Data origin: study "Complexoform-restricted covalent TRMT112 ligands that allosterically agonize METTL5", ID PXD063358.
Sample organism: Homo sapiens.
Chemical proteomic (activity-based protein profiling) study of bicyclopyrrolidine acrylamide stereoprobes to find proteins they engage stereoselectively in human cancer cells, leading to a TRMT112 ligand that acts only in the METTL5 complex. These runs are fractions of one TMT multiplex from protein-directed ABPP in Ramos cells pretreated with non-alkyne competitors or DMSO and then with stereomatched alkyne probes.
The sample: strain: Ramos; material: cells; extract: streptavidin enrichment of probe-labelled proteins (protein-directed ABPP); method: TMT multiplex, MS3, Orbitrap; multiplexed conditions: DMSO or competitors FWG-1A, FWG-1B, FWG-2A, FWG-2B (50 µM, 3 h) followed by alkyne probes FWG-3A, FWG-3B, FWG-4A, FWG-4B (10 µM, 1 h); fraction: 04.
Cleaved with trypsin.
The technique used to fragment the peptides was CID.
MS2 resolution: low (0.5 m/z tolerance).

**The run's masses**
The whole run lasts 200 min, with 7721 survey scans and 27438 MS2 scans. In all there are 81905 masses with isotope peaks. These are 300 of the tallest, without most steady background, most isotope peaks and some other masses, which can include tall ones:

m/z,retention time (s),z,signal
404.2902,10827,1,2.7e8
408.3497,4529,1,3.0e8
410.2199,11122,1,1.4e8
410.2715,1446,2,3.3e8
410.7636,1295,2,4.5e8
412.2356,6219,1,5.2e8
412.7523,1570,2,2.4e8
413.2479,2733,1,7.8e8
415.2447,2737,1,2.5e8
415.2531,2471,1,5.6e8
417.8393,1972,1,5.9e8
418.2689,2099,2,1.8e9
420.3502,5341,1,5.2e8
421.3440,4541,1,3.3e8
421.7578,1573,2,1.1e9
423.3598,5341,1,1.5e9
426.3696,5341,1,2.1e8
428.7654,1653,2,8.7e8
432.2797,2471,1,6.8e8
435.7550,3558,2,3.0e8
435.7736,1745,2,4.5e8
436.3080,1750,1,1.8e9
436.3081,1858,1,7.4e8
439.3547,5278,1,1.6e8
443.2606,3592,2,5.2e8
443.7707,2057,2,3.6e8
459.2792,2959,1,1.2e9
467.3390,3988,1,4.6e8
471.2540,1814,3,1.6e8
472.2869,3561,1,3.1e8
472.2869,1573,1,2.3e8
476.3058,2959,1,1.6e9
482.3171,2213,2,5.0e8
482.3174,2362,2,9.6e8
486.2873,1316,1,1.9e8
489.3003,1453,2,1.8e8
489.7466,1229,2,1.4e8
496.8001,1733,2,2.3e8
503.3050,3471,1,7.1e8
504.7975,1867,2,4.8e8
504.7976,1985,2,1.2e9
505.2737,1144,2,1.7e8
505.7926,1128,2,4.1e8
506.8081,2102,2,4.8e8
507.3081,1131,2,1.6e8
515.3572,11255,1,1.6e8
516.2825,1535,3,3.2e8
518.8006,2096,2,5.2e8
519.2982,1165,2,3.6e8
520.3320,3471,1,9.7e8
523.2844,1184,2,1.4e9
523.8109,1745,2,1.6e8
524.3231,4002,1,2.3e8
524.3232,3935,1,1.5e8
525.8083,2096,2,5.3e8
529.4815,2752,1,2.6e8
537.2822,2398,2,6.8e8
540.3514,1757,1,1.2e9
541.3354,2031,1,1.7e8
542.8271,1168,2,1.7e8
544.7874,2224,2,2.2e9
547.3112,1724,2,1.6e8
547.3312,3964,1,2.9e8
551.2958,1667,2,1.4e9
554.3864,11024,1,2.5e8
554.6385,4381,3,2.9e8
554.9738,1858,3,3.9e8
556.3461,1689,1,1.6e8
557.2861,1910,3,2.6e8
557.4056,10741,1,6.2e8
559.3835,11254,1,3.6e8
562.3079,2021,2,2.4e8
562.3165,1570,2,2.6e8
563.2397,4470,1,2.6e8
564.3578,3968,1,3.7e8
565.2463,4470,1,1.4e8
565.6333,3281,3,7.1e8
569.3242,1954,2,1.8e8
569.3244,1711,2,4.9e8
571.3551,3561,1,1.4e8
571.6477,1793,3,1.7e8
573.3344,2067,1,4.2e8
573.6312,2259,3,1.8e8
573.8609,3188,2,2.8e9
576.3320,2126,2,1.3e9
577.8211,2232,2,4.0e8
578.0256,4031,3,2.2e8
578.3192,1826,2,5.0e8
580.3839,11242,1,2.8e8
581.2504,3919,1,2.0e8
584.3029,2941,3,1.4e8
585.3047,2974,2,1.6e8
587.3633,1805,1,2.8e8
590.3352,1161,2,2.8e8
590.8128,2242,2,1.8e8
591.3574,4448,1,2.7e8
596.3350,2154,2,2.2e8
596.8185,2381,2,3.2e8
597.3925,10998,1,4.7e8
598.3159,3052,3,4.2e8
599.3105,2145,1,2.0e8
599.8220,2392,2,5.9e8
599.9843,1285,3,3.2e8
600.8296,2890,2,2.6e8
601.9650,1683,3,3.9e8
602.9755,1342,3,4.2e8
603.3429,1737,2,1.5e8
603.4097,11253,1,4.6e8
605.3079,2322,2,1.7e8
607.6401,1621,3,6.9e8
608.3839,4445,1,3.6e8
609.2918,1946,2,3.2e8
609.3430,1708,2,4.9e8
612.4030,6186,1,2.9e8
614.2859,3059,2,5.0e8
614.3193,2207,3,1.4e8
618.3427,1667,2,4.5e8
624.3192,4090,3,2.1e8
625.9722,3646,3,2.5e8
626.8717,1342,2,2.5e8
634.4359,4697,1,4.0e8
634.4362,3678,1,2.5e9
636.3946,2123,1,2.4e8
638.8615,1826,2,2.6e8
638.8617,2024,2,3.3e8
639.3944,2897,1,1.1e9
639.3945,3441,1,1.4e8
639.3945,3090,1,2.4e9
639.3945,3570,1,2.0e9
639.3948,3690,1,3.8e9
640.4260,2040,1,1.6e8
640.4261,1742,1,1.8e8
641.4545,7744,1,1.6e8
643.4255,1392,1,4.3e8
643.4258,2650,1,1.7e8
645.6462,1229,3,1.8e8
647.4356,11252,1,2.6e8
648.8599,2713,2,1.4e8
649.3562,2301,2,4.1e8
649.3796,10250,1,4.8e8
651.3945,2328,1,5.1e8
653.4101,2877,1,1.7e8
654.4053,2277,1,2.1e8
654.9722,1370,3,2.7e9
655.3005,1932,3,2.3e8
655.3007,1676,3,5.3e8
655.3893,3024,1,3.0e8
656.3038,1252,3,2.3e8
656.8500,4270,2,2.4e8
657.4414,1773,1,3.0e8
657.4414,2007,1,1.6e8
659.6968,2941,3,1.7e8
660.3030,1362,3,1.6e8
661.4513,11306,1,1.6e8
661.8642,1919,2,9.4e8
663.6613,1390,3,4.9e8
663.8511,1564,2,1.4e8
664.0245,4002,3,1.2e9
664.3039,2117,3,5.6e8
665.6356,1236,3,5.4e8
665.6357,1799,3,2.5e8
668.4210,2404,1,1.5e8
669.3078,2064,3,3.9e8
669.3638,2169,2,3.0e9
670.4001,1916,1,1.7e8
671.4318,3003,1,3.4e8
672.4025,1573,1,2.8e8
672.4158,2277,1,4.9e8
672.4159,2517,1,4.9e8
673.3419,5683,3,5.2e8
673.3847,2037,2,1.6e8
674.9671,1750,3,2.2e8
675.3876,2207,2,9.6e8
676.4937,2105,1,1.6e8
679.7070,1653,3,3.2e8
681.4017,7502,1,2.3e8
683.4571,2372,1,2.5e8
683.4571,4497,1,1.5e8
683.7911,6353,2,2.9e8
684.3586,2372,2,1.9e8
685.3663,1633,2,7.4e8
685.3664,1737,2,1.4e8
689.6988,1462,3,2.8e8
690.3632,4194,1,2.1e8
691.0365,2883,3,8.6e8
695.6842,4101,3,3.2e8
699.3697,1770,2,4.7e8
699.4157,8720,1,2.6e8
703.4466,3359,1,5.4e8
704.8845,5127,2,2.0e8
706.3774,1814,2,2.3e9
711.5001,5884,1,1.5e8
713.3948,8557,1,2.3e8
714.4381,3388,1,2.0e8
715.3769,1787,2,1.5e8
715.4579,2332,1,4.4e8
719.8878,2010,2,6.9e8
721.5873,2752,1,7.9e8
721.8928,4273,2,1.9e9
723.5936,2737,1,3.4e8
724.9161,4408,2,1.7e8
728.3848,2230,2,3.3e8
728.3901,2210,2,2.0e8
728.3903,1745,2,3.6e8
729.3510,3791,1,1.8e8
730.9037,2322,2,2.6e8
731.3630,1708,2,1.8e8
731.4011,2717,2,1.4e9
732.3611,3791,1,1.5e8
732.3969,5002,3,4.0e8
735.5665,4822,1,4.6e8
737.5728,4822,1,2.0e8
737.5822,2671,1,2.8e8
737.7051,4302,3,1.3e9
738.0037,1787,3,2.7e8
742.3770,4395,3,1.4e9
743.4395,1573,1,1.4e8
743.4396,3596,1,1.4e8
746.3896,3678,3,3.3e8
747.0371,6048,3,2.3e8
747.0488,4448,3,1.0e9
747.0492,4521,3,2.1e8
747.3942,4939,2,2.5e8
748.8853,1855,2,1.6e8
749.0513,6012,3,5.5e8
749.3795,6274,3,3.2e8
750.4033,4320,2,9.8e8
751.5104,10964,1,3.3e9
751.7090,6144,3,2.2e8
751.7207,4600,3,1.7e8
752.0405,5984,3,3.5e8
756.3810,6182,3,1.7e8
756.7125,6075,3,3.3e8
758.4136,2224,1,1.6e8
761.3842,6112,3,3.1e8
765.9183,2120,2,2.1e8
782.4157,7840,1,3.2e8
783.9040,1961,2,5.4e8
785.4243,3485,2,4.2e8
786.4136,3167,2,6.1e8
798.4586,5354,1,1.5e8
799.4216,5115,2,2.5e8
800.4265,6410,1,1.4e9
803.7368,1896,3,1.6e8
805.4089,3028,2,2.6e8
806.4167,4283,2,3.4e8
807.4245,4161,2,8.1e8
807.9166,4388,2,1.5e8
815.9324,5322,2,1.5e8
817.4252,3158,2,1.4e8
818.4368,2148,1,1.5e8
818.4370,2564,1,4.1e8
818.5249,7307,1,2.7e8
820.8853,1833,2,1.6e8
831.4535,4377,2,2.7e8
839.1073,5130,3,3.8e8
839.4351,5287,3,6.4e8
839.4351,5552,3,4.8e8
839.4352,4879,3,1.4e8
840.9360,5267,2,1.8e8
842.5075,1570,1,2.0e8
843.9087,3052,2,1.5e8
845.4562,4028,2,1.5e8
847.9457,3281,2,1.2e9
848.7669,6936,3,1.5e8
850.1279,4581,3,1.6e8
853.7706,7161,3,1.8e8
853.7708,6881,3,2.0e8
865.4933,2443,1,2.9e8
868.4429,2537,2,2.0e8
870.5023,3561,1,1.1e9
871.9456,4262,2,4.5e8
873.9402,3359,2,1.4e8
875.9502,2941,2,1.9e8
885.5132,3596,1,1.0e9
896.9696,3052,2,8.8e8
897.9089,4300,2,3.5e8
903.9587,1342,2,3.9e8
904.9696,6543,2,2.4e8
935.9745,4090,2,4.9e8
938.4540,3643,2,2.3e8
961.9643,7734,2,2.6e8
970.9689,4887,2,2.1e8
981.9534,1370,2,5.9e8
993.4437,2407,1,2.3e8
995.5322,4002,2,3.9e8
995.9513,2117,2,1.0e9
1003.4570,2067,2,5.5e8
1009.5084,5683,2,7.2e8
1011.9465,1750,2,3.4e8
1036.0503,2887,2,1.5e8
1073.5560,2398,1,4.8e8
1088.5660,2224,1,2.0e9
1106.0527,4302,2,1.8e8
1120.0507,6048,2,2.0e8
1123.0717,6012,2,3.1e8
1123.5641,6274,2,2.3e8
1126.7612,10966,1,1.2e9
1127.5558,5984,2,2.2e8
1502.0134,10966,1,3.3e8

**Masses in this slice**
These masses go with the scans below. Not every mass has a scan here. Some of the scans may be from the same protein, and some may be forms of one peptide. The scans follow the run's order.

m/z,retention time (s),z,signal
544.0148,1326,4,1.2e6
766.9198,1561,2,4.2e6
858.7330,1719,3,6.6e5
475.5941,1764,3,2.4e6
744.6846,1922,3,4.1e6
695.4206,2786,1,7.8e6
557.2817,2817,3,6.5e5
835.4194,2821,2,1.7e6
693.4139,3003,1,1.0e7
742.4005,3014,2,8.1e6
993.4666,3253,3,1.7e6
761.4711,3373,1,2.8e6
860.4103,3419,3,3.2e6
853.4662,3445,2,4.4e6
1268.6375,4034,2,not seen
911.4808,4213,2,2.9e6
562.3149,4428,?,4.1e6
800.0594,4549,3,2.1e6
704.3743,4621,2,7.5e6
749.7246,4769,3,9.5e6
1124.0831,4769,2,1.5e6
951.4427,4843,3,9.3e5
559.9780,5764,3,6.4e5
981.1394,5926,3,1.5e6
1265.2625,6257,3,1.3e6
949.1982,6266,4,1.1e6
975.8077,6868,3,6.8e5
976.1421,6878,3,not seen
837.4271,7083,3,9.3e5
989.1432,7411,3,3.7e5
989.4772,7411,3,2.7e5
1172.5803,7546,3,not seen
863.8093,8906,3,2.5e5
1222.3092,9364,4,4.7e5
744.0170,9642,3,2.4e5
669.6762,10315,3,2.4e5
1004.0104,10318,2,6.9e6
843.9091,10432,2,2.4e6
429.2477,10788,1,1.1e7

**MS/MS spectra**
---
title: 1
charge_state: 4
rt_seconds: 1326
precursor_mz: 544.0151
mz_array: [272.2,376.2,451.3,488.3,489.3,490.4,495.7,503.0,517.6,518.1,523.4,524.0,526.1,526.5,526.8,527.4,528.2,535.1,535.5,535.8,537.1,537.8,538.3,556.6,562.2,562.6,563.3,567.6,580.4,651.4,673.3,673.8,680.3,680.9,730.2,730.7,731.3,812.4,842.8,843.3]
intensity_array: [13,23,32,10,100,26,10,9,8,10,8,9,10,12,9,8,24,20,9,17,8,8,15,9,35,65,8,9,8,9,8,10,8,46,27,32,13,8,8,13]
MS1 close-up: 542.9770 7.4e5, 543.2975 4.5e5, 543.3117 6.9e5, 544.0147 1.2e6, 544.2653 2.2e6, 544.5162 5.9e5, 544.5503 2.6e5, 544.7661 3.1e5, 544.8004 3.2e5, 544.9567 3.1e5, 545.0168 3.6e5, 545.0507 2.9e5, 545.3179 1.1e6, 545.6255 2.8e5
Proposed peptide: [+304.2071]-ALPQNDDHYVM[+15.9949]QEHR (90%)
Labelled peaks: {"b1": 376.2, "b2": 489.3, "b2 isotope": 490.4, "y13+++": 562.6, "y10++": 673.3, "b9++": 680.3, "y11++": 730.7, "y13++": 843.3}

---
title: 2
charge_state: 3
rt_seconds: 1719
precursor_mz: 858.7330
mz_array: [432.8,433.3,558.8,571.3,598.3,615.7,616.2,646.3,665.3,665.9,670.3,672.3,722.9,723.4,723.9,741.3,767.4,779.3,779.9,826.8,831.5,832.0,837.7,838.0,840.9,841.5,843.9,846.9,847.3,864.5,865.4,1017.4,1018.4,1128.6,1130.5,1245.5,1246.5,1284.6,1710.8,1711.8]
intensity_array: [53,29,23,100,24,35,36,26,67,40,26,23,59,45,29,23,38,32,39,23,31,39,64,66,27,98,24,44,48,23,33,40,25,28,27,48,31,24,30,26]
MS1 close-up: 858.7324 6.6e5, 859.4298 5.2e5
Proposed peptide: [+304.2071]-GVHSQTSDNVDIEM[+15.9949]QYM[+15.9949]QR (90%)
Labelled peaks: {"a2": 433.3, "b8++": 558.8, "b3": 598.3, "b9++": 616.2, "b10++": 665.3, "b11++": 722.9, "y5": 741.3, "b12++": 779.9, "b13++": 843.9, "y7": 1017.4, "y7 isotope": 1018.4, "y8": 1130.5, "y9": 1245.5, "y9 isotope": 1246.5}

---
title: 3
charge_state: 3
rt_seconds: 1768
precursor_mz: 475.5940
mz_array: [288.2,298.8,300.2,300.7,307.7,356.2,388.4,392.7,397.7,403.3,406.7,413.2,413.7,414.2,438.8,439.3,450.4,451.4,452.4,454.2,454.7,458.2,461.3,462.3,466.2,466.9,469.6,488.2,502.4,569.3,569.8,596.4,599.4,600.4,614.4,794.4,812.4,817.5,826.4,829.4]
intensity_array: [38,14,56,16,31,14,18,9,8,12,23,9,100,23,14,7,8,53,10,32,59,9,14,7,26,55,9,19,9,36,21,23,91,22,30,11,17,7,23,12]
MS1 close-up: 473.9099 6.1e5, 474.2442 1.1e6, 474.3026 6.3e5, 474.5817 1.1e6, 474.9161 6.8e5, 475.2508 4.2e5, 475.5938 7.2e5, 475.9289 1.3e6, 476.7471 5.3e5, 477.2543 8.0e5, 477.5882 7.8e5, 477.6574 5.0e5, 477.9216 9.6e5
Proposed peptide: YK[+304.2071]DDPVDLR (99%)
Labelled peaks: {"y2": 288.2, "b2++": 298.8, "y5++": 300.2, "b3++": 356.2, "y3": 403.3, "b4++": 413.7, "y4": 502.4, "b7++": 569.3, "b2": 596.4, "y5": 599.4, "y5 isotope": 600.4, "b4": 826.4, "y7": 829.4}

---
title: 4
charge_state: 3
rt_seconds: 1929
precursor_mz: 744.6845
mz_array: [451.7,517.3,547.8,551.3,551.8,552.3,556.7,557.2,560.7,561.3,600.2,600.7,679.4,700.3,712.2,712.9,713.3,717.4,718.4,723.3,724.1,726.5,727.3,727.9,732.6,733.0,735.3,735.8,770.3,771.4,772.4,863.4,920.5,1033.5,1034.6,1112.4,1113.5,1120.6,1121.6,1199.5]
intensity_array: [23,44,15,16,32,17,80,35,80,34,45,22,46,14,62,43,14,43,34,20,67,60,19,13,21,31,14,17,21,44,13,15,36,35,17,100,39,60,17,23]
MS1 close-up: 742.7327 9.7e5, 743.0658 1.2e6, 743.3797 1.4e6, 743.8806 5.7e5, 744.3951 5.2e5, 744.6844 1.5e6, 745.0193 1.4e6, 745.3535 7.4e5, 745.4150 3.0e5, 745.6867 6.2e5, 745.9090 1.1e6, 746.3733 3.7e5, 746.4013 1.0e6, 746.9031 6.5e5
Proposed peptide: [+304.2071]-ASDTPSGLSPTDTM[+15.9949]GTAM[+15.9949]R (90%)
Labelled peaks: {"y10-H2O++": 547.8, "y5": 551.3, "b9-H2O++": 551.8, "y10++": 556.7, "b9++": 560.7, "y11++": 600.2, "b4": 679.4, "b12++": 717.4, "b6": 863.4, "b7 or b16++": 920.5, "b8": 1033.5, "b8 isotope": 1034.6, "y10": 1112.4, "y10 isotope": 1113.5, "b9": 1120.6, "b9 isotope": 1121.6, "y11": 1199.5}

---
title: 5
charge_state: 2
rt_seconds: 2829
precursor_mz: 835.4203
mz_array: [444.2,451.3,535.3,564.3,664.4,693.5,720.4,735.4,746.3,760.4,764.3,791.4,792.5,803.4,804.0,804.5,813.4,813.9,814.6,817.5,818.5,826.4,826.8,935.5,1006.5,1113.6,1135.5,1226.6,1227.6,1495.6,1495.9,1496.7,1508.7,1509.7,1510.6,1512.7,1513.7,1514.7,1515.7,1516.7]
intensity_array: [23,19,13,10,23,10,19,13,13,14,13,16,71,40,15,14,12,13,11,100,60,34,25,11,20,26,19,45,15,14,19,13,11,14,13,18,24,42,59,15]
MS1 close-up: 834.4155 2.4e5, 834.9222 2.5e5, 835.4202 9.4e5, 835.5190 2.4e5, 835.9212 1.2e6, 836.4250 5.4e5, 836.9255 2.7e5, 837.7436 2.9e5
Proposed peptide: [+304.2071]-TEEASSGFLPGDR (99%)
Labelled peaks: {"y4": 444.2, "b2": 535.3, "b3": 664.4, "b4": 735.4, "precursor-H2O++": 826.4, "y9": 935.5, "y10": 1006.5, "b8": 1113.6, "y11": 1135.5, "b9": 1226.6, "b9 isotope": 1227.6}

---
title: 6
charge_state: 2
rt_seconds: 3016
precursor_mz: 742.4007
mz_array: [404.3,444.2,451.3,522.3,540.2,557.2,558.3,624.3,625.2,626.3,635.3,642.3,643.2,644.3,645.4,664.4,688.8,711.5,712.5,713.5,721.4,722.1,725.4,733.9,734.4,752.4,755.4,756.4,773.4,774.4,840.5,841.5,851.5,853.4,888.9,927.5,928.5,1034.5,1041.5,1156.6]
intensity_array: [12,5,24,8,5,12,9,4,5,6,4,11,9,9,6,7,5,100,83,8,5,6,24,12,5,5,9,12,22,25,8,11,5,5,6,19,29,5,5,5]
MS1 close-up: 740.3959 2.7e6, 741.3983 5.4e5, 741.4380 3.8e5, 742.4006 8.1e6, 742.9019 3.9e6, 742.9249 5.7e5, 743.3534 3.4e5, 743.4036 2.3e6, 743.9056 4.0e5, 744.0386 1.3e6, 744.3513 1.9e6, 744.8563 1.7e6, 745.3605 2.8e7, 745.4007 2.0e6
Proposed peptide: SQLDISEPYK[+304.2071] (99%)
Labelled peaks: {"b4": 444.2, "y1": 451.3, "b5-NH3": 540.2, "b5": 557.2, "b6-H2O": 626.3, "y3": 711.5, "b7-H2O": 755.4, "b7-NH3": 756.4, "b7": 773.4, "y4": 840.5, "b8-NH3": 853.4, "y5": 927.5}

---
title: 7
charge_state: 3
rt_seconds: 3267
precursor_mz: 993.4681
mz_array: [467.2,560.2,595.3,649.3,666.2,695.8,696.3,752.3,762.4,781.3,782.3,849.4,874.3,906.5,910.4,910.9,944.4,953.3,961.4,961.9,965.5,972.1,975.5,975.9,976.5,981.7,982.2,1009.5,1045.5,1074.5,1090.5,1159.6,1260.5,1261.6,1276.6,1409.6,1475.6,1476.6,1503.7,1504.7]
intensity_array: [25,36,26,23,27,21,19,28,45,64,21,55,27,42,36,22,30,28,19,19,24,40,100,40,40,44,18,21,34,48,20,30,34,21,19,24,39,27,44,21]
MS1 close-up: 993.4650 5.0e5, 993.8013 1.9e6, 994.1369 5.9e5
Proposed peptide: [+304.2071]-SQELSGPASN[+0.9840]GGISQTNTYDAQYER (95%)
Labelled peaks: {"y3": 467.2, "y4": 595.3, "b3": 649.3, "y5": 666.2, "b12++": 695.8, "b13++": 752.3, "b4": 762.4, "y6": 781.3, "y6 isotope": 782.3, "b5": 849.4, "b6": 906.5, "b16++": 910.4, "y7": 944.4, "y17++": 953.3, "a7": 975.5, "b18-H2O++ or b18-NH3++": 1009.5, "y8": 1045.5, "b8": 1074.5, "b19-H2O++": 1090.5, "y9": 1159.6, "y10": 1260.5, "y10 isotope": 1261.6, "b10": 1276.6, "y12": 1475.6, "y12 isotope": 1476.6, "b13": 1503.7, "b13 isotope": 1504.7}

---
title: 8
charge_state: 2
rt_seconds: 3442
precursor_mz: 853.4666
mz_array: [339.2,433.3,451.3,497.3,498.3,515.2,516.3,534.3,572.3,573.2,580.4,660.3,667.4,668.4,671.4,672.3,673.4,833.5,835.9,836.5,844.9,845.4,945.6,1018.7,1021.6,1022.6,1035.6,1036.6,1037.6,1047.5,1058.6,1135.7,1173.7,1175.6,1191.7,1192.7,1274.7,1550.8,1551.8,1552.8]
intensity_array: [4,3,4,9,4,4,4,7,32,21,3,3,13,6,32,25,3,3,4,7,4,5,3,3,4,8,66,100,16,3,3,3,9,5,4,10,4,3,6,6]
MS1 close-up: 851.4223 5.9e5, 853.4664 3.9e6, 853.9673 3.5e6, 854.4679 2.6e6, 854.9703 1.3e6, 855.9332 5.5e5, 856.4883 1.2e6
Proposed peptide: [+42.0106]-AATASAGVPATVSEK[+304.2071] (90%)
Labelled peaks: {"b4-H2O": 339.2, "y1-H2O": 433.3, "y1": 451.3, "b6-H2O": 497.3, "b6": 515.2, "b7": 572.3, "y2": 580.4, "y3": 667.4, "y3 isotope": 668.4, "b8": 671.4, "y7-NH3": 1018.7, "b12-H2O": 1021.6, "b12-NH3": 1022.6, "y7": 1035.6, "y9-H2O": 1173.7, "y9": 1191.7}

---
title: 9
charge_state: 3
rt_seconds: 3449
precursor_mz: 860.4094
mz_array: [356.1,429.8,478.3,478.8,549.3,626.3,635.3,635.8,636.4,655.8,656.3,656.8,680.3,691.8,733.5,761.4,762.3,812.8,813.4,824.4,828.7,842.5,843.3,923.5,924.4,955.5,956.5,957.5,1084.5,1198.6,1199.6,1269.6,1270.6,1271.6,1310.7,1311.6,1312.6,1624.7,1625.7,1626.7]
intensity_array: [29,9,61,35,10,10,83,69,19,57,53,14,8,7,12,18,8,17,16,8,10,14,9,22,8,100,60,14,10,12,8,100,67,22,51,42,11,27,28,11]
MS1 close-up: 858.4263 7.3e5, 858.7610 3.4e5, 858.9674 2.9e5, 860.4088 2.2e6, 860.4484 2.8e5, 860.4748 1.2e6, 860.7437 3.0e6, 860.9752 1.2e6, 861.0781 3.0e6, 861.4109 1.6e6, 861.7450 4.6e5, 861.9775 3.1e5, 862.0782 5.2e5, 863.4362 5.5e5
Proposed peptide: [+304.2071]-SC[+57.0215]GAGSVM[+15.9949]QAPEEPPPDQVFR (99%)
Labelled peaks: {"y7++": 429.8, "y8++": 478.3, "y4": 549.3, "b10-H2O++": 626.3, "b10++": 635.3, "y11++": 655.8, "b4": 680.3, "y12++": 691.8, "y6": 761.4, "y6 isotope": 762.3, "b13++": 812.8, "b6": 824.4, "y14++": 828.7, "b7": 923.5, "b7 isotope": 924.4, "y8": 955.5, "y8 isotope": 956.5, "y9": 1084.5, "b9": 1198.6, "b9 isotope": 1199.6, "b10": 1269.6, "b10 isotope": 1270.6, "y11": 1310.7, "y11 isotope": 1311.6, "b13": 1624.7, "b13 isotope": 1625.7}

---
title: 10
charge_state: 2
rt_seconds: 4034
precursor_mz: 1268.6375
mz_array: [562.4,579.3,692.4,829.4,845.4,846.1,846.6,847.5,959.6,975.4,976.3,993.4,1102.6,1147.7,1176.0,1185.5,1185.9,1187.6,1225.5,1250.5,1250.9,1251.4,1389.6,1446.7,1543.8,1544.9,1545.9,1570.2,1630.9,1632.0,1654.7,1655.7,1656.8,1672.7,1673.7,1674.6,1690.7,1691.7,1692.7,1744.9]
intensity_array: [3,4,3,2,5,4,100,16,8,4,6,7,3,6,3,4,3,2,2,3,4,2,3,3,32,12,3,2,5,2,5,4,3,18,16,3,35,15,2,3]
Proposed peptide: YLQEEENSPPSDSTIPGIQK[+304.2071] (99%)
Labelled peaks: {"y2-NH3": 562.4, "y2": 579.3, "y3": 692.4, "y5-NH3": 829.4, "y5": 846.6, "y5 isotope": 847.5, "y6": 959.6, "b8-H2O": 975.4, "b8-NH3": 976.3, "b8": 993.4, "y8": 1147.7, "b10": 1187.6, "b12": 1389.6, "y11": 1446.7, "y12": 1543.8, "y12 isotope": 1544.9, "y13": 1630.9, "y13 isotope": 1632.0, "b15-H2O": 1672.7, "b15": 1690.7, "b15 isotope": 1691.7, "y14": 1744.9}

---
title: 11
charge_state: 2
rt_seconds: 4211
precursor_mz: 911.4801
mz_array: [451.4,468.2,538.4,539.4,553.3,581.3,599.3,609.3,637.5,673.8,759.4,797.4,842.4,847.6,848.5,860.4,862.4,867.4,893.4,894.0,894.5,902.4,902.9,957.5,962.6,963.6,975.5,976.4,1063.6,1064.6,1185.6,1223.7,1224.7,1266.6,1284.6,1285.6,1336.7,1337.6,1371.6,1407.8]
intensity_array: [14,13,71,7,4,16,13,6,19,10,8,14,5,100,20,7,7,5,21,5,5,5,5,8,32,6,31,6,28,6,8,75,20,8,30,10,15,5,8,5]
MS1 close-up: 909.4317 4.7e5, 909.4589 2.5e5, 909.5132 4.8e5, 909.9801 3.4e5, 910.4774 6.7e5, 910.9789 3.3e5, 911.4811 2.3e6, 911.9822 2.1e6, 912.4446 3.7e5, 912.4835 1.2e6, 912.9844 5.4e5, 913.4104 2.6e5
Proposed peptide: EVGEAIC[+57.0215]TDPLVSK[+304.2071] (99%)
Labelled peaks: {"y1": 451.4, "b5-H2O": 468.2, "y2": 538.4, "y2 isotope": 539.4, "b6-H2O": 581.3, "b6": 599.3, "y3": 637.5, "b7": 759.4, "y12++": 797.4, "b8-H2O": 842.4, "y5": 847.6, "y5 isotope": 848.5, "b8": 860.4, "b9-H2O": 957.5, "y6": 962.6, "y6 isotope": 963.6, "b9": 975.5, "b9 isotope": 976.4, "y7": 1063.6, "y7 isotope": 1064.6, "b11": 1185.6, "y8": 1223.7, "y8 isotope": 1224.7, "b12-H2O": 1266.6, "b12": 1284.6, "b12 isotope": 1285.6, "y9": 1336.7, "y9 isotope": 1337.6, "b13": 1371.6, "y10": 1407.8}

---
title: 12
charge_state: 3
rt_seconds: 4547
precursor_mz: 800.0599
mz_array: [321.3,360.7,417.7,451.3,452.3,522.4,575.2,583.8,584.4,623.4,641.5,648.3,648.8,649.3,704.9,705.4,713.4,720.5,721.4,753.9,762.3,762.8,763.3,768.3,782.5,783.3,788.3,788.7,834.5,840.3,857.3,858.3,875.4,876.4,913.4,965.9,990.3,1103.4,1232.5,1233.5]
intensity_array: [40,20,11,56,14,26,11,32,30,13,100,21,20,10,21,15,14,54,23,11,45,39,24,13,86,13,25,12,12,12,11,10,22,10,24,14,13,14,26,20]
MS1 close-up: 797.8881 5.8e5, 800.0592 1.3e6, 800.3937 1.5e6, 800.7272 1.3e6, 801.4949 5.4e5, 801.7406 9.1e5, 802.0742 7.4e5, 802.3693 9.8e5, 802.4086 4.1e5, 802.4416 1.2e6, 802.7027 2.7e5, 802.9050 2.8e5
Proposed peptide: NNESESTLDLEGFQNPTAK[+304.2071] (99%)
Labelled peaks: {"y4++": 360.7, "y5++": 417.7, "y1": 451.3, "y1 isotope": 452.3, "y2": 522.4, "y8++": 583.8, "y3": 623.4, "y9++": 648.3, "y10++": 704.9, "y4": 720.5, "y4 isotope": 721.4, "b7": 762.3, "y11++": 762.8, "y5": 834.5, "b15++": 840.3, "b8-H2O": 857.3, "b8": 875.4, "b8 isotope": 876.4, "y14++": 913.4, "b9": 990.3, "b10": 1103.4, "b11": 1232.5, "b11 isotope": 1233.5}

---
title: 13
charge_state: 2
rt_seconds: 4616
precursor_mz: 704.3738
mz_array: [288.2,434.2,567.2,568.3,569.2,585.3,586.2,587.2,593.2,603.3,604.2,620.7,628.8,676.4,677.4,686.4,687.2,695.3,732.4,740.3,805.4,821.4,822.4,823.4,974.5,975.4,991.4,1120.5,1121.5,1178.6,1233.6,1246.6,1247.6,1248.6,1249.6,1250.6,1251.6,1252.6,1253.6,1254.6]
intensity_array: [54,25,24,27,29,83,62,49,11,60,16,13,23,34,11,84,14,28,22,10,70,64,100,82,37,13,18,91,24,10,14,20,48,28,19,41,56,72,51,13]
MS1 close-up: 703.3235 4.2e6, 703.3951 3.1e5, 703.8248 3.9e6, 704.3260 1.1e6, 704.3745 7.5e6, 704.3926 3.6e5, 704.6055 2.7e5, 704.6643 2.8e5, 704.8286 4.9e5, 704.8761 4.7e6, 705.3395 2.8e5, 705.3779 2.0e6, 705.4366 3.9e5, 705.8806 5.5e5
Proposed peptide: [+304.2071]-ELEEWELR (99%)
Labelled peaks: {"y2": 288.2, "b1": 434.2, "y4": 603.3, "y4 isotope": 604.2, "b3": 676.4, "b3 isotope": 677.4, "precursor-H2O++": 695.3, "y5": 732.4, "b4": 805.4, "y7": 974.5, "y7 isotope": 975.4, "b5": 991.4, "b6": 1120.5, "b6 isotope": 1121.5, "b7": 1233.6}

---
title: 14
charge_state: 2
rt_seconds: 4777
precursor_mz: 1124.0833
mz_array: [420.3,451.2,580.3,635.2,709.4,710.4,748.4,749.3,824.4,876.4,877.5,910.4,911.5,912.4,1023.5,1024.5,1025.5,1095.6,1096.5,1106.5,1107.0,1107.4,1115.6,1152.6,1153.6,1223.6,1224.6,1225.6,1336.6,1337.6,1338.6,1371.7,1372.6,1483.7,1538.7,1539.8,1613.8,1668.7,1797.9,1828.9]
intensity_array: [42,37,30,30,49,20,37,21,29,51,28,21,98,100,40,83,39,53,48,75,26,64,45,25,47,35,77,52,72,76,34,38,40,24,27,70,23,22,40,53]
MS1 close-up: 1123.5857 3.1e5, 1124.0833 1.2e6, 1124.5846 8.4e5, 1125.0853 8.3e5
Proposed peptide: [+304.2071]-DSQLQFEAISDEEK[+304.2071] (99%)
Labelled peaks: {"b1": 420.3, "y1": 451.2, "y2": 580.3, "b3": 635.2, "y3": 709.4, "y3 isotope": 710.4, "b4": 748.4, "b4 isotope": 749.3, "y4": 824.4, "b5": 876.4, "b5 isotope": 877.5, "y5": 911.5, "b6": 1023.5, "y6": 1024.5, "y6 isotope": 1025.5, "y7": 1095.6, "b7": 1152.6, "b8": 1223.6, "y8": 1224.6, "y8 isotope": 1225.6, "b9": 1336.6, "b9 isotope": 1337.6, "y9": 1371.7, "y9 isotope": 1372.6, "b11": 1538.7}

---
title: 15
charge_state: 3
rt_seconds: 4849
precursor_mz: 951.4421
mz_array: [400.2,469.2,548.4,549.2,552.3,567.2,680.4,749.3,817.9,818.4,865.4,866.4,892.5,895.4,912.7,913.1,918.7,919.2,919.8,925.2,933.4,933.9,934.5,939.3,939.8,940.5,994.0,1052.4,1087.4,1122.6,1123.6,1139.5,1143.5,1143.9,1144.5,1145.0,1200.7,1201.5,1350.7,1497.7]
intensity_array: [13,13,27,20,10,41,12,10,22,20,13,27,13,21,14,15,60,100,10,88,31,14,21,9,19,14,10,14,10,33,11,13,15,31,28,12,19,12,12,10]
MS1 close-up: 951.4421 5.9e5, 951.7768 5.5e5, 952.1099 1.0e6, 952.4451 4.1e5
Proposed peptide: [+304.2071]-ATLSSTSGLDLM[+15.9949]SESGEGEIS[+79.9663]PQR (90%)
Labelled peaks: {"y3": 400.2, "y4-H3PO4": 469.2, "y4": 567.2, "y5": 680.4, "b12++": 749.3, "b6": 865.4, "y7": 866.4, "precursor-H3PO4+++": 919.2, "b17++": 994.0, "y9": 1052.4, "b19++": 1087.4, "b9": 1122.6, "b9 isotope": 1123.6, "y10": 1139.5, "b20++": 1143.9, "b11": 1350.7, "b12": 1497.7}

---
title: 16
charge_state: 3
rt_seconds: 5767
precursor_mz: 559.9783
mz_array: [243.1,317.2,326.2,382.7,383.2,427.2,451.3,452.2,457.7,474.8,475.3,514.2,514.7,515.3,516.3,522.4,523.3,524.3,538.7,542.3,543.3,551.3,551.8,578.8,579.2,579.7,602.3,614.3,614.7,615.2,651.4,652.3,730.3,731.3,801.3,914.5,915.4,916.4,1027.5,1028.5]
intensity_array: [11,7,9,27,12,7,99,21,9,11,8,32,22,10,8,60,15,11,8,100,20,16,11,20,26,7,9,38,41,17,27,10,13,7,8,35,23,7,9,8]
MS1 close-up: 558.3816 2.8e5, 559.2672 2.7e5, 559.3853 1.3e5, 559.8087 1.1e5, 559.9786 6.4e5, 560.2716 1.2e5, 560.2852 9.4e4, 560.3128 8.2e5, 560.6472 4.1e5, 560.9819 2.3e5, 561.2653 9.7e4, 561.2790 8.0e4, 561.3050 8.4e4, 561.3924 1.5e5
Proposed peptide: TEEELQAILEAK[+304.2071] (99%)
Labelled peaks: {"y3++": 326.2, "y4++": 382.7, "y1": 451.3, "y1 isotope": 452.2, "b8++": 457.7, "y6++": 474.8, "b9++": 514.2, "y2": 522.4, "y2 isotope": 523.3, "y7++": 538.7, "b10++": 579.2, "b5": 602.3, "b11++": 614.7, "y3": 651.4, "y3 isotope": 652.3, "b6": 730.3, "b6 isotope": 731.3, "b7": 801.3, "b8": 914.5, "b8 isotope": 915.4, "b9": 1027.5}

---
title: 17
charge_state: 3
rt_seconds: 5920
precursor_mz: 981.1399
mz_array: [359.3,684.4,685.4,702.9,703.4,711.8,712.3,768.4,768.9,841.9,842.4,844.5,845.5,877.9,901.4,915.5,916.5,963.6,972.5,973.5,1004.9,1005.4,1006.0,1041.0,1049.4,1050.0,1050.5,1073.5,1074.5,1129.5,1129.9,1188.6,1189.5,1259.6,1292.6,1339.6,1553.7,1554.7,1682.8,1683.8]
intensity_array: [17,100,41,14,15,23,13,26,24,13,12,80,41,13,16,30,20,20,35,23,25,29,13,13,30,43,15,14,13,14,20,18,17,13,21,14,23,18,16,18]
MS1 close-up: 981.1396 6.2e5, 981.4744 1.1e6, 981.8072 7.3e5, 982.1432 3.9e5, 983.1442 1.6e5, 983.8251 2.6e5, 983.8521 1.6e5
Proposed peptide: [+304.2071]-LLEDSNM[+15.9949]DTTLEADTGAC[+57.0215]PEVLAR (90%)
Labelled peaks: {"y3": 359.3, "y6": 684.4, "y6 isotope": 685.4, "b12++": 841.9, "y7": 844.5, "y7 isotope": 845.5, "b13++": 877.9, "y8": 915.5, "y8 isotope": 916.5, "y9": 972.5, "y9 isotope": 973.5, "b16-H2O++": 1004.9, "b17++": 1050.0, "y10": 1073.5, "b18++": 1129.9, "y11": 1188.6, "y11 isotope": 1189.5, "y12": 1259.6, "b21++": 1292.6, "b9": 1339.6, "b11": 1553.7, "b11 isotope": 1554.7, "b12": 1682.8, "b12 isotope": 1683.8}

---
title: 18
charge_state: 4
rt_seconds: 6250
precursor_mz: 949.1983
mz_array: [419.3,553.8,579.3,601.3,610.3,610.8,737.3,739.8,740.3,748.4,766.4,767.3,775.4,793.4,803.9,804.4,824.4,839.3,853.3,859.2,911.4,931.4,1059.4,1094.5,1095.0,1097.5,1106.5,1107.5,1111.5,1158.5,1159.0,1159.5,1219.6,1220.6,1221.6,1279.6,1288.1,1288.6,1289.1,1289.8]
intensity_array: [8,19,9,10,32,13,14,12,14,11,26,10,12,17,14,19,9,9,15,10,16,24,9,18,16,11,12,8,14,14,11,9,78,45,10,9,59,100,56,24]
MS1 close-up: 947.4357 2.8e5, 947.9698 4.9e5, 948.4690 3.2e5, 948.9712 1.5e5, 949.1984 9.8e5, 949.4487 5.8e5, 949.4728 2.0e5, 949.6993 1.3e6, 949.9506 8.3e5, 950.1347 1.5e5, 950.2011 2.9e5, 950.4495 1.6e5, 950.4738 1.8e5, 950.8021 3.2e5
Proposed peptide: [+304.2071]-SEGSTPADGLPGEAAEDDLAGAPALSQASSGTC[+57.0215]FPR (90%)
Labelled peaks: {"y3": 419.3, "y4": 579.3, "b10++": 610.3, "y6": 737.3, "y14++": 739.8, "b5-H2O": 748.4, "b5": 766.4, "b5 isotope": 767.3, "y15++": 775.4, "y16++": 803.9, "y7": 824.4, "y8": 911.4, "b19++": 1059.4, "b20++": 1094.5, "b9": 1106.5, "b9 isotope": 1107.5, "y22++": 1111.5, "b22++": 1158.5, "b10": 1219.6, "b10 isotope": 1220.6, "y26++": 1288.1}

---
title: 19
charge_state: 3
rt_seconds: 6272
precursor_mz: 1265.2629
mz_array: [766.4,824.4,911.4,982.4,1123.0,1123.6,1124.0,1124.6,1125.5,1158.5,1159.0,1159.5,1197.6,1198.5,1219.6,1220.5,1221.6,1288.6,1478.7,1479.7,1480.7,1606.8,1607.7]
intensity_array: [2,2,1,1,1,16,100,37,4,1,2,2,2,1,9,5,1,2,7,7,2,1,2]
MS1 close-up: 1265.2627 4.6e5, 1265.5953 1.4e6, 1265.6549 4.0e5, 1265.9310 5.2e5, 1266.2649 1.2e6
The same neutral mass as scan 18, at another charge and at about the same time. Shared peaks include that scan's b5, b10 and y7.
Proposed peptide: [+304.2071]-SEGSTPADGLPGEAAEDDLAGAPALSQASSGTC[+57.0215]FPR (60%)
Labelled peaks: {"b5": 766.4, "y7": 824.4, "y9": 982.4, "y11": 1197.6, "y11 isotope": 1198.5, "b10": 1219.6, "b10 isotope": 1220.5, "y14": 1478.7, "y14 isotope": 1479.7, "y16": 1606.8}

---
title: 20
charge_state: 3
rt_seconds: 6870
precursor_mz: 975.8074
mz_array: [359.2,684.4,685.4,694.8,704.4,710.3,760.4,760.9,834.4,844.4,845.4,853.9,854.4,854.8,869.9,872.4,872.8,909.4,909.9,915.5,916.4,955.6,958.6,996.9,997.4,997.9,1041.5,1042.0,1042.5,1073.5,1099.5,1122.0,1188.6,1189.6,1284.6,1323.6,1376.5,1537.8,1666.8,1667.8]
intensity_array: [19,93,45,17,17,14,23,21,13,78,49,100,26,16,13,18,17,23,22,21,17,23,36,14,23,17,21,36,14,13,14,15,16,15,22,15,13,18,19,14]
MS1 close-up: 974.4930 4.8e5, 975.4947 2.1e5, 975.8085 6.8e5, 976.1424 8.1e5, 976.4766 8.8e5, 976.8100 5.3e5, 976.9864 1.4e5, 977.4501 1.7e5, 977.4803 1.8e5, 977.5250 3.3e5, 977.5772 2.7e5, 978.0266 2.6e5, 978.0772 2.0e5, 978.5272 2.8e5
Compared with scan 17, this peptide measures about 16.00 Da lighter. The peaks in common include scan 17's y3, y6, y7, y8, y10 and y11. Moved by the same mass, divided by the ion's charge: that scan's b9 to 1323.6, b11 to 1537.8, b12 to 1666.8, b12++ to 834.4, b13++ to 869.9.
Proposed peptide: [+304.2071]-LLEDSNMDTTLEADTGAC[+57.0215]PEVLAR (90%)
Labelled peaks: {"y3": 359.2, "y6": 684.4, "y6 isotope": 685.4, "y13++": 694.8, "b12++": 834.4, "y7": 844.4, "y7 isotope": 845.4, "b13++": 869.9, "y17++": 909.9, "y8": 915.5, "y9-NH3": 955.6, "b6-H2O": 958.6, "b16-H2O++": 996.9, "b17++": 1042.0, "y10": 1073.5, "b18++": 1122.0, "y11": 1188.6, "y11 isotope": 1189.6, "b21++": 1284.6, "b9": 1323.6, "b23++": 1376.5, "b11": 1537.8, "b12": 1666.8, "b12 isotope": 1667.8}

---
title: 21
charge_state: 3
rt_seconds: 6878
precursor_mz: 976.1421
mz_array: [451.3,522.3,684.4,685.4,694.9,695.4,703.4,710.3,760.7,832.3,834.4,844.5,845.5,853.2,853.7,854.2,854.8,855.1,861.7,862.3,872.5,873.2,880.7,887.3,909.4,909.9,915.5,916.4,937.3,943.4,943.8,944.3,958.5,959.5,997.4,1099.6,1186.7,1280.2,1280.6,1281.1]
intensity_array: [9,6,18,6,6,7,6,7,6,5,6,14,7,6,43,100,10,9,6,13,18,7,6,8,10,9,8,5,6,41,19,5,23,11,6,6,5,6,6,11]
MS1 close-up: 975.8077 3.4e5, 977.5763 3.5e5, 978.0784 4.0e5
Proposed peptide: [+304.2071]-LLEDSNMDTTLEADTGAC[+57.0215]PEVLAR picked at isotope +1 (90%)
Labelled peaks: {"y6": 684.4, "y6 isotope": 685.4, "y13++": 694.9, "y7": 844.5, "y7 isotope": 845.5, "b5": 862.3, "y17++": 909.9, "y8": 915.5, "y8 isotope": 916.4, "b6-H2O": 958.5}

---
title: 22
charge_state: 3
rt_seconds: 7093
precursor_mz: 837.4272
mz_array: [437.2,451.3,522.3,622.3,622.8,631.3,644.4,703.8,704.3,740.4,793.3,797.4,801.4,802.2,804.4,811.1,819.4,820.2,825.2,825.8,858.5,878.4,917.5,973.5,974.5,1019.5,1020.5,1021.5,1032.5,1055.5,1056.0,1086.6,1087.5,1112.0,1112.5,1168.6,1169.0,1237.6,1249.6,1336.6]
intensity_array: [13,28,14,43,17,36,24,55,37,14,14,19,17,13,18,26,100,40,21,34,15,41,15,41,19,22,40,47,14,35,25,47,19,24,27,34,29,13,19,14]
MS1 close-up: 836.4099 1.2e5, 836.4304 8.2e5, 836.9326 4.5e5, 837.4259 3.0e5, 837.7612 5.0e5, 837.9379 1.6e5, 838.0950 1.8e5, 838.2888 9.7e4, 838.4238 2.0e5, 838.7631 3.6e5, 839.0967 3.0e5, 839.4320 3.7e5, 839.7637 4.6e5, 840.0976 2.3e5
Proposed peptide: [+304.2071]-QEQNLDQTYLDDVNEIIR (99%)
Labelled peaks: {"y5": 644.4, "b9-H2O++": 703.8, "y13++": 797.4, "b4": 804.4, "y7": 858.5, "b5": 917.5, "y8": 973.5, "y8 isotope": 974.5, "b6": 1032.5, "b15++": 1055.5, "y9": 1086.6, "y9 isotope": 1087.5, "b16++": 1112.5, "b17++": 1168.6, "y10": 1249.6}

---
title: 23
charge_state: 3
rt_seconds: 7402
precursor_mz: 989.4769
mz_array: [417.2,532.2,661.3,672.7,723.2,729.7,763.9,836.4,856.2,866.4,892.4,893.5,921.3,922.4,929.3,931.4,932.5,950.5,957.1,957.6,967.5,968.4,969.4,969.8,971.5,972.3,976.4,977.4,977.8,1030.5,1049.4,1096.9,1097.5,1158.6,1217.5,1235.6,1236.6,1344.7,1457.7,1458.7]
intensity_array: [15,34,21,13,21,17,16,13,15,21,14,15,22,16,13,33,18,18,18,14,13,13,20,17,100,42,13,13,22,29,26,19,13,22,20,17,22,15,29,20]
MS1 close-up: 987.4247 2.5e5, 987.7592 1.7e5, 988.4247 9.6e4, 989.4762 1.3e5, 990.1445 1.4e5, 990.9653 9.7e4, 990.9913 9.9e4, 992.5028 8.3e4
Proposed peptide: [+304.2071]-VDPDAEVQGEIC[+57.0215]LSVQM[+15.9949]LEDGQGR picked at isotope +1 (90%)
Labelled peaks: {"y4": 417.2, "y5": 532.2, "y6": 661.3, "b13++": 866.4, "y8": 921.3, "y8 isotope": 922.4, "b6": 931.4, "b6 isotope": 932.5, "y17++": 968.4, "b7": 1030.5, "y9": 1049.4, "b17++": 1096.9, "b8": 1158.6, "b19++ or y11-H2O": 1217.5, "y11": 1235.6, "b10": 1344.7, "b11": 1457.7, "b11 isotope": 1458.7}

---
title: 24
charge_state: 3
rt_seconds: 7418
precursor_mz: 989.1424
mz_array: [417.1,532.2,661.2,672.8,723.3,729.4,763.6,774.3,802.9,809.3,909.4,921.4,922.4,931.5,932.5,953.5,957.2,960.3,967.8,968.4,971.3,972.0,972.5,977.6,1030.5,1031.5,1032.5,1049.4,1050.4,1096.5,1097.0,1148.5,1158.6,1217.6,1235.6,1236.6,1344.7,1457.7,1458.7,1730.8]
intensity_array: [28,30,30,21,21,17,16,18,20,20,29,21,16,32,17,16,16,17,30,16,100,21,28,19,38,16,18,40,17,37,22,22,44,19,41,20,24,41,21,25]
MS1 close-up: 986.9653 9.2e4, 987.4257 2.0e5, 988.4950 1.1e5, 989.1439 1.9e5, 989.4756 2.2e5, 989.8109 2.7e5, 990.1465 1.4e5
Proposed peptide: [+304.2071]-VDPDAEVQGEIC[+57.0215]LSVQM[+15.9949]LEDGQGR (99%)
Labelled peaks: {"y4": 417.1, "y5": 532.2, "y6": 661.2, "b11++": 729.4, "y7": 774.3, "y14-NH3++ or y14-H2O++": 802.9, "b12++": 809.3, "b14++": 909.4, "y8": 921.4, "b6": 931.5, "b6 isotope": 932.5, "y17++": 968.4, "b7": 1030.5, "b7 isotope": 1031.5, "y9-NH3": 1032.5, "y9": 1049.4, "y9 isotope": 1050.4, "b17++": 1096.5, "y10": 1148.5, "b8": 1158.6, "b19++ or y11-H2O": 1217.6, "y11": 1235.6, "y11 isotope": 1236.6, "b10": 1344.7, "b11": 1457.7, "b11 isotope": 1458.7, "b13": 1730.8}

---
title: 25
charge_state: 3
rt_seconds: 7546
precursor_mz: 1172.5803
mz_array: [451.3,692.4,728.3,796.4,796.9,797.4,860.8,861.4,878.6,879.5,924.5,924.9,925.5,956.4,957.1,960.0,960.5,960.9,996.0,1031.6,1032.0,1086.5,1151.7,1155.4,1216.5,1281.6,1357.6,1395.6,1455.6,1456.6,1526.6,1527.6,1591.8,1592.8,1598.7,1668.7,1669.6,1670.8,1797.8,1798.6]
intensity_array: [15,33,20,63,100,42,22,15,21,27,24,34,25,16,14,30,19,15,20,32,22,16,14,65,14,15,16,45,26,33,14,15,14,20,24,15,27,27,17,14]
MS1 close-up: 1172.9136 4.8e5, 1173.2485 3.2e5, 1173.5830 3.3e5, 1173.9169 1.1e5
Proposed peptide: [+42.0106]-AAEEADVDIEGDVVAAAGAQPGSGENTASVLQK[+304.2071] (90%)
Labelled peaks: {"y1": 451.3, "y3": 692.4, "b7": 728.3, "y13++": 796.9, "y5-NH3": 861.4, "y5": 878.6, "y16++": 924.9, "b9": 956.4, "y17++": 960.0, "y18++": 996.0, "y23++": 1216.5, "b14": 1455.6, "b15": 1526.6, "b15 isotope": 1527.6, "y13": 1591.8, "y30-H2O++": 1592.8, "b17": 1668.7}

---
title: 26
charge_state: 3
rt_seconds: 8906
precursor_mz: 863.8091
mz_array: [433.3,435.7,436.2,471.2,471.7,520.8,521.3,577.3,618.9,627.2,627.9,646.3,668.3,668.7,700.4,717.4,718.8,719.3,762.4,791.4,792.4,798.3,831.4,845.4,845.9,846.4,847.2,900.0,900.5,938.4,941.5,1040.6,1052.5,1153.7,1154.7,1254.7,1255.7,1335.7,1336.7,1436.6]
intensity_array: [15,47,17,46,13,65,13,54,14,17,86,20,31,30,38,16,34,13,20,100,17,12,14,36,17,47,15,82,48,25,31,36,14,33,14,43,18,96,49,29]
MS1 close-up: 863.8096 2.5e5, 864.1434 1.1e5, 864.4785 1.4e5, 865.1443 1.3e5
Proposed peptide: [+304.2071]-QPIGVAAVITPWNFPSAM[+15.9949]ITR (90%)
Labelled peaks: {"b1": 433.3, "b10-H2O++": 618.9, "b10++": 627.9, "y11++": 668.3, "b4": 700.4, "y12++": 718.8, "y7": 791.4, "y7 isotope": 792.4, "b14++": 900.0, "y8": 938.4, "b7": 941.5, "b8": 1040.6, "y9": 1052.5, "b9": 1153.7, "b9 isotope": 1154.7, "b10": 1254.7, "b10 isotope": 1255.7, "y11": 1335.7, "y11 isotope": 1336.7, "y12": 1436.6}

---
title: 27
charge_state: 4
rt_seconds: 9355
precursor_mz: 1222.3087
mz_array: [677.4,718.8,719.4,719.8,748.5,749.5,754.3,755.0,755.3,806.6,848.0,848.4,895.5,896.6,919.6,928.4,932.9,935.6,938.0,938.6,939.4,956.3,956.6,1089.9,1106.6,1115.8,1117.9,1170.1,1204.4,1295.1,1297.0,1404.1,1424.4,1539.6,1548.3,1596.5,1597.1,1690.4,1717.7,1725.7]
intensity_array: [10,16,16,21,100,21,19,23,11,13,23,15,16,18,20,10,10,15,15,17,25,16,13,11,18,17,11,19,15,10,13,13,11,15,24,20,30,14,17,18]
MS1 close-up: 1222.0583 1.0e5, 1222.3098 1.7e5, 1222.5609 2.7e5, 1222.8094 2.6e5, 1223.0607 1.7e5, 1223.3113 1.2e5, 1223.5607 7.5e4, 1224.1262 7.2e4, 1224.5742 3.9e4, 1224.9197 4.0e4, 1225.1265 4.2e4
Proposed peptide: [+304.2071]-TASLELGEDDDEQEDDDIEYFC[+57.0215]QAVGEAPSEDLFPEAK[+304.2071] picked at isotope +1 (60%)
Labelled peaks: {"b4": 677.4, "y4": 748.5, "y4 isotope": 749.5, "b5": 806.6, "y5": 895.5, "b6": 919.6, "y7-NH3": 1106.6, "b25++": 1597.1, "b28++": 1725.7}

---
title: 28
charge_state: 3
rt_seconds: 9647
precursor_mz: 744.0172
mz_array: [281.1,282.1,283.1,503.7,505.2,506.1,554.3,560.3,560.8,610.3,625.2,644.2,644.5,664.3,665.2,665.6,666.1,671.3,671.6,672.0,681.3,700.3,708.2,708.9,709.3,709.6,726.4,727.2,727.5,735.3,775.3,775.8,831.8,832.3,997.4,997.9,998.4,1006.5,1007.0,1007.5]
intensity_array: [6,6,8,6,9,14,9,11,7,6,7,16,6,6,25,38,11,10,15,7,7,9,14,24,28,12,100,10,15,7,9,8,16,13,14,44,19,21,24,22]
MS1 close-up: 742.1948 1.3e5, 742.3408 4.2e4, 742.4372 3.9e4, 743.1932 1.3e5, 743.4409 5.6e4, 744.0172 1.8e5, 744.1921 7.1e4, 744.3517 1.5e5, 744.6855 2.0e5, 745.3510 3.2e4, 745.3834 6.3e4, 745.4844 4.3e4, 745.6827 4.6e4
Proposed peptide: [+304.2071]-NVTEEELEDWLDSM[+15.9949]IS (60%)
Labelled peaks: {"b8++": 625.2, "y6": 681.3, "b10++": 775.3, "b11++": 831.8, "b14-H2O++": 997.9, "b6 or b14++": 1006.5}

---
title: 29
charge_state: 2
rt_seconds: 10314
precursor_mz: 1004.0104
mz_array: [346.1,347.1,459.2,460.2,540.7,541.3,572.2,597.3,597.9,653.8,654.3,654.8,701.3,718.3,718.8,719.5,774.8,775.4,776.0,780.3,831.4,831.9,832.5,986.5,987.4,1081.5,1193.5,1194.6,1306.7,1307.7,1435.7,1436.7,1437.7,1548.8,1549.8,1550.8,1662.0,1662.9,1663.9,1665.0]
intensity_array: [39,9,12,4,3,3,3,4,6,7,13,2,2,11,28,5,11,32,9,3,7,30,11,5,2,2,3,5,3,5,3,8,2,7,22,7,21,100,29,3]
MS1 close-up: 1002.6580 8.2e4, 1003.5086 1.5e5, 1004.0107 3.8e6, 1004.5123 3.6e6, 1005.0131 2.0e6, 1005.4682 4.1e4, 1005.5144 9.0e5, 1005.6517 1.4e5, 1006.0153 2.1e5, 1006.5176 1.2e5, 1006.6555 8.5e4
Proposed peptide: [+304.2071]-IDGVEDM[+15.9949]LLELLPDD (90%)
Labelled peaks: {"y3": 346.1, "y4": 459.2, "y4 isotope": 460.2, "y6": 701.3, "b8": 1193.5, "b9": 1306.7, "b10": 1435.7, "b11": 1548.8, "b12": 1662.0}

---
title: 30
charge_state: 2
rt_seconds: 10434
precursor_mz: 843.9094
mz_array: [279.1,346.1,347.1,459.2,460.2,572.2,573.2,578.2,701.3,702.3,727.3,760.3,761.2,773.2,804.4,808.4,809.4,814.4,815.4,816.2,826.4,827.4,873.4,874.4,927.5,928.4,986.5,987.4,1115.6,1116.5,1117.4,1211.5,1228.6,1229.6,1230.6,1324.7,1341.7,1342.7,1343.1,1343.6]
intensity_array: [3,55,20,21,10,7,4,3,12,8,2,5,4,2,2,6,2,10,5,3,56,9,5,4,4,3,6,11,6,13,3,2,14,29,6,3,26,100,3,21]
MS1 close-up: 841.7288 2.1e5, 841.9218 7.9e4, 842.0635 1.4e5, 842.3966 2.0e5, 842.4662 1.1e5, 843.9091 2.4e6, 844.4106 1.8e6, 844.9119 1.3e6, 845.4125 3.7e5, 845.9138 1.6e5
Compared with scan 29, the neutral mass is about 320.20 Da lighter. Recurring here: that scan's y3, y4 and y6. Moved by the same mass: that scan's b8 to 873.4, b9 to 986.5, b10 to 1115.6, b11 to 1228.6, b12 to 1341.7.
Proposed peptide: IDGVEDMLLELLPDD (90%)
Labelled peaks: {"y3": 346.1, "y4": 459.2, "y5": 572.2, "y5 isotope": 573.2, "y6": 701.3, "b7": 760.3, "y7": 814.4, "y7 isotope": 815.4, "b8": 873.4, "y8": 927.5, "b9": 986.5, "b10": 1115.6, "b11": 1228.6, "b12-NH3": 1324.7, "b12": 1341.7}

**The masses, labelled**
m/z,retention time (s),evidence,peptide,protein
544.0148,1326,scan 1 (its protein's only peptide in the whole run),[+304.2071]-ALPQNDDHYVM[+15.9949]QEHR,TNK2 (rests on one peptide)
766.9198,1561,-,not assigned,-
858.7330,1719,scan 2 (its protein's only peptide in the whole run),[+304.2071]-GVHSQTSDNVDIEM[+15.9949]QYM[+15.9949]QR,BEND4 (rests on one peptide)
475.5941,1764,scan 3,YK[+304.2071]DDPVDLR,THRAP3
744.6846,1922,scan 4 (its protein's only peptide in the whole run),[+304.2071]-ASDTPSGLSPTDTM[+15.9949]GTAM[+15.9949]R,RPAP1 (rests on one peptide)
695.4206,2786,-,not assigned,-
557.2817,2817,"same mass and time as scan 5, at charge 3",[+304.2071]-TEEASSGFLPGDR,LMO7
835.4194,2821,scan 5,[+304.2071]-TEEASSGFLPGDR,LMO7
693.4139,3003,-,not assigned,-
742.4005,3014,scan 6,SQLDISEPYK[+304.2071],IRF8
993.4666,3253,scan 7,[+304.2071]-SQELSGPASN[+0.9840]GGISQTNTYDAQYER,ANKRD13A
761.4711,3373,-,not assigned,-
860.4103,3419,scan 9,[+304.2071]-SC[+57.0215]GAGSVM[+15.9949]QAPEEPPPDQVFR,IRF8
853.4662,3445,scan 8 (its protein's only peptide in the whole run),[+42.0106]-AATASAGVPATVSEK[+304.2071],RANBP6 (rests on one peptide)
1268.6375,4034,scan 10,YLQEEENSPPSDSTIPGIQK[+304.2071],CDKAL1
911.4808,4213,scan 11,EVGEAIC[+57.0215]TDPLVSK[+304.2071],ALDH5A1
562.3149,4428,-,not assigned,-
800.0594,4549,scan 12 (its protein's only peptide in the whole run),NNESESTLDLEGFQNPTAK[+304.2071],TUT7 (rests on one peptide)
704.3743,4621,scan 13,[+304.2071]-ELEEWELR,ANKRD13A
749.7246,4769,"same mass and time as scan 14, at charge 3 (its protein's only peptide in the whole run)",[+304.2071]-DSQLQFEAISDEEK[+304.2071],PRIM2 (rests on one peptide)
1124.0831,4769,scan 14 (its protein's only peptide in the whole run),[+304.2071]-DSQLQFEAISDEEK[+304.2071],PRIM2 (rests on one peptide)
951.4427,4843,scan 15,[+304.2071]-ATLSSTSGLDLM[+15.9949]SESGEGEIS[+79.9663]PQR,LMO7
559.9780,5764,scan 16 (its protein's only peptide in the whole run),TEEELQAILEAK[+304.2071],PPAN (rests on one peptide)
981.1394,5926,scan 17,[+304.2071]-LLEDSNM[+15.9949]DTTLEADTGAC[+57.0215]PEVLAR,RASAL1
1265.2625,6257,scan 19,[+304.2071]-SEGSTPADGLPGEAAEDDLAGAPALSQASSGTC[+57.0215]FPR (uncertain),"SUGP2, if the peptide is right"
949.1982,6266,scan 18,[+304.2071]-SEGSTPADGLPGEAAEDDLAGAPALSQASSGTC[+57.0215]FPR,SUGP2
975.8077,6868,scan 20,[+304.2071]-LLEDSNMDTTLEADTGAC[+57.0215]PEVLAR,RASAL1
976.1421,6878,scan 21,[+304.2071]-LLEDSNMDTTLEADTGAC[+57.0215]PEVLAR picked at isotope +1,RASAL1
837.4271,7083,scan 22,[+304.2071]-QEQNLDQTYLDDVNEIIR,NFATC2
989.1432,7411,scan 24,[+304.2071]-VDPDAEVQGEIC[+57.0215]LSVQM[+15.9949]LEDGQGR,RASAL1
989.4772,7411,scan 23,[+304.2071]-VDPDAEVQGEIC[+57.0215]LSVQM[+15.9949]LEDGQGR picked at isotope +1,RASAL1
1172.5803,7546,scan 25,[+42.0106]-AAEEADVDIEGDVVAAAGAQPGSGENTASVLQK[+304.2071],MYSM1
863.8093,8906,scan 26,[+304.2071]-QPIGVAAVITPWNFPSAM[+15.9949]ITR,ALDH5A1
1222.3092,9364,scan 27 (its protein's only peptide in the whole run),[+304.2071]-TASLELGEDDDEQEDDDIEYFC[+57.0215]QAVGEAPSEDLFPEAK[+304.2071] picked at isotope +1 (uncertain),"PPAN, if the peptide is right (rests on one peptide)"
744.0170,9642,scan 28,[+304.2071]-NVTEEELEDWLDSM[+15.9949]IS (uncertain),"AVEN, if the peptide is right"
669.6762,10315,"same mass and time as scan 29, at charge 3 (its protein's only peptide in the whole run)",[+304.2071]-IDGVEDM[+15.9949]LLELLPDD,TCL1A (rests on one peptide)
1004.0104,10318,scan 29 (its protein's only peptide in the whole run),[+304.2071]-IDGVEDM[+15.9949]LLELLPDD,TCL1A (rests on one peptide)
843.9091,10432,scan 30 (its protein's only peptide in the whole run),IDGVEDMLLELLPDD,TCL1A (rests on one peptide)
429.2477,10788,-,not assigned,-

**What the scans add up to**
- Scans 5 and 15: 2 peptides of LIM domain only protein 7 (LMO7, Q8WWI1). These scans cover residues 1006-1029 and 1406-1418 of its 1683 residues.
- Scans 6 and 9: 2 peptides of Interferon regulatory factor 8 (IRF8, Q02556). These scans cover residues 99-108 and 384-404 of its 426 residues.
- Scans 7 and 13: 2 peptides of Ankyrin repeat domain-containing protein 13A (ANKRD13A, Q8IZ07). These scans cover residues 502-526 and 564-571 of its 590 residues.
- Scans 11 and 26: 2 peptides of Succinate-semialdehyde dehydrogenase, mitochondrial (ALDH5A1, P51649). These scans cover residues 193-213 and 266-279 of its 535 residues.
- Scans 17, 20, 21, 23 and 24: 2 peptides of RasGAP-activating-like protein 1 (RASAL1, O95294). These scans cover residues 110-133 and 744-767 of its 804 residues.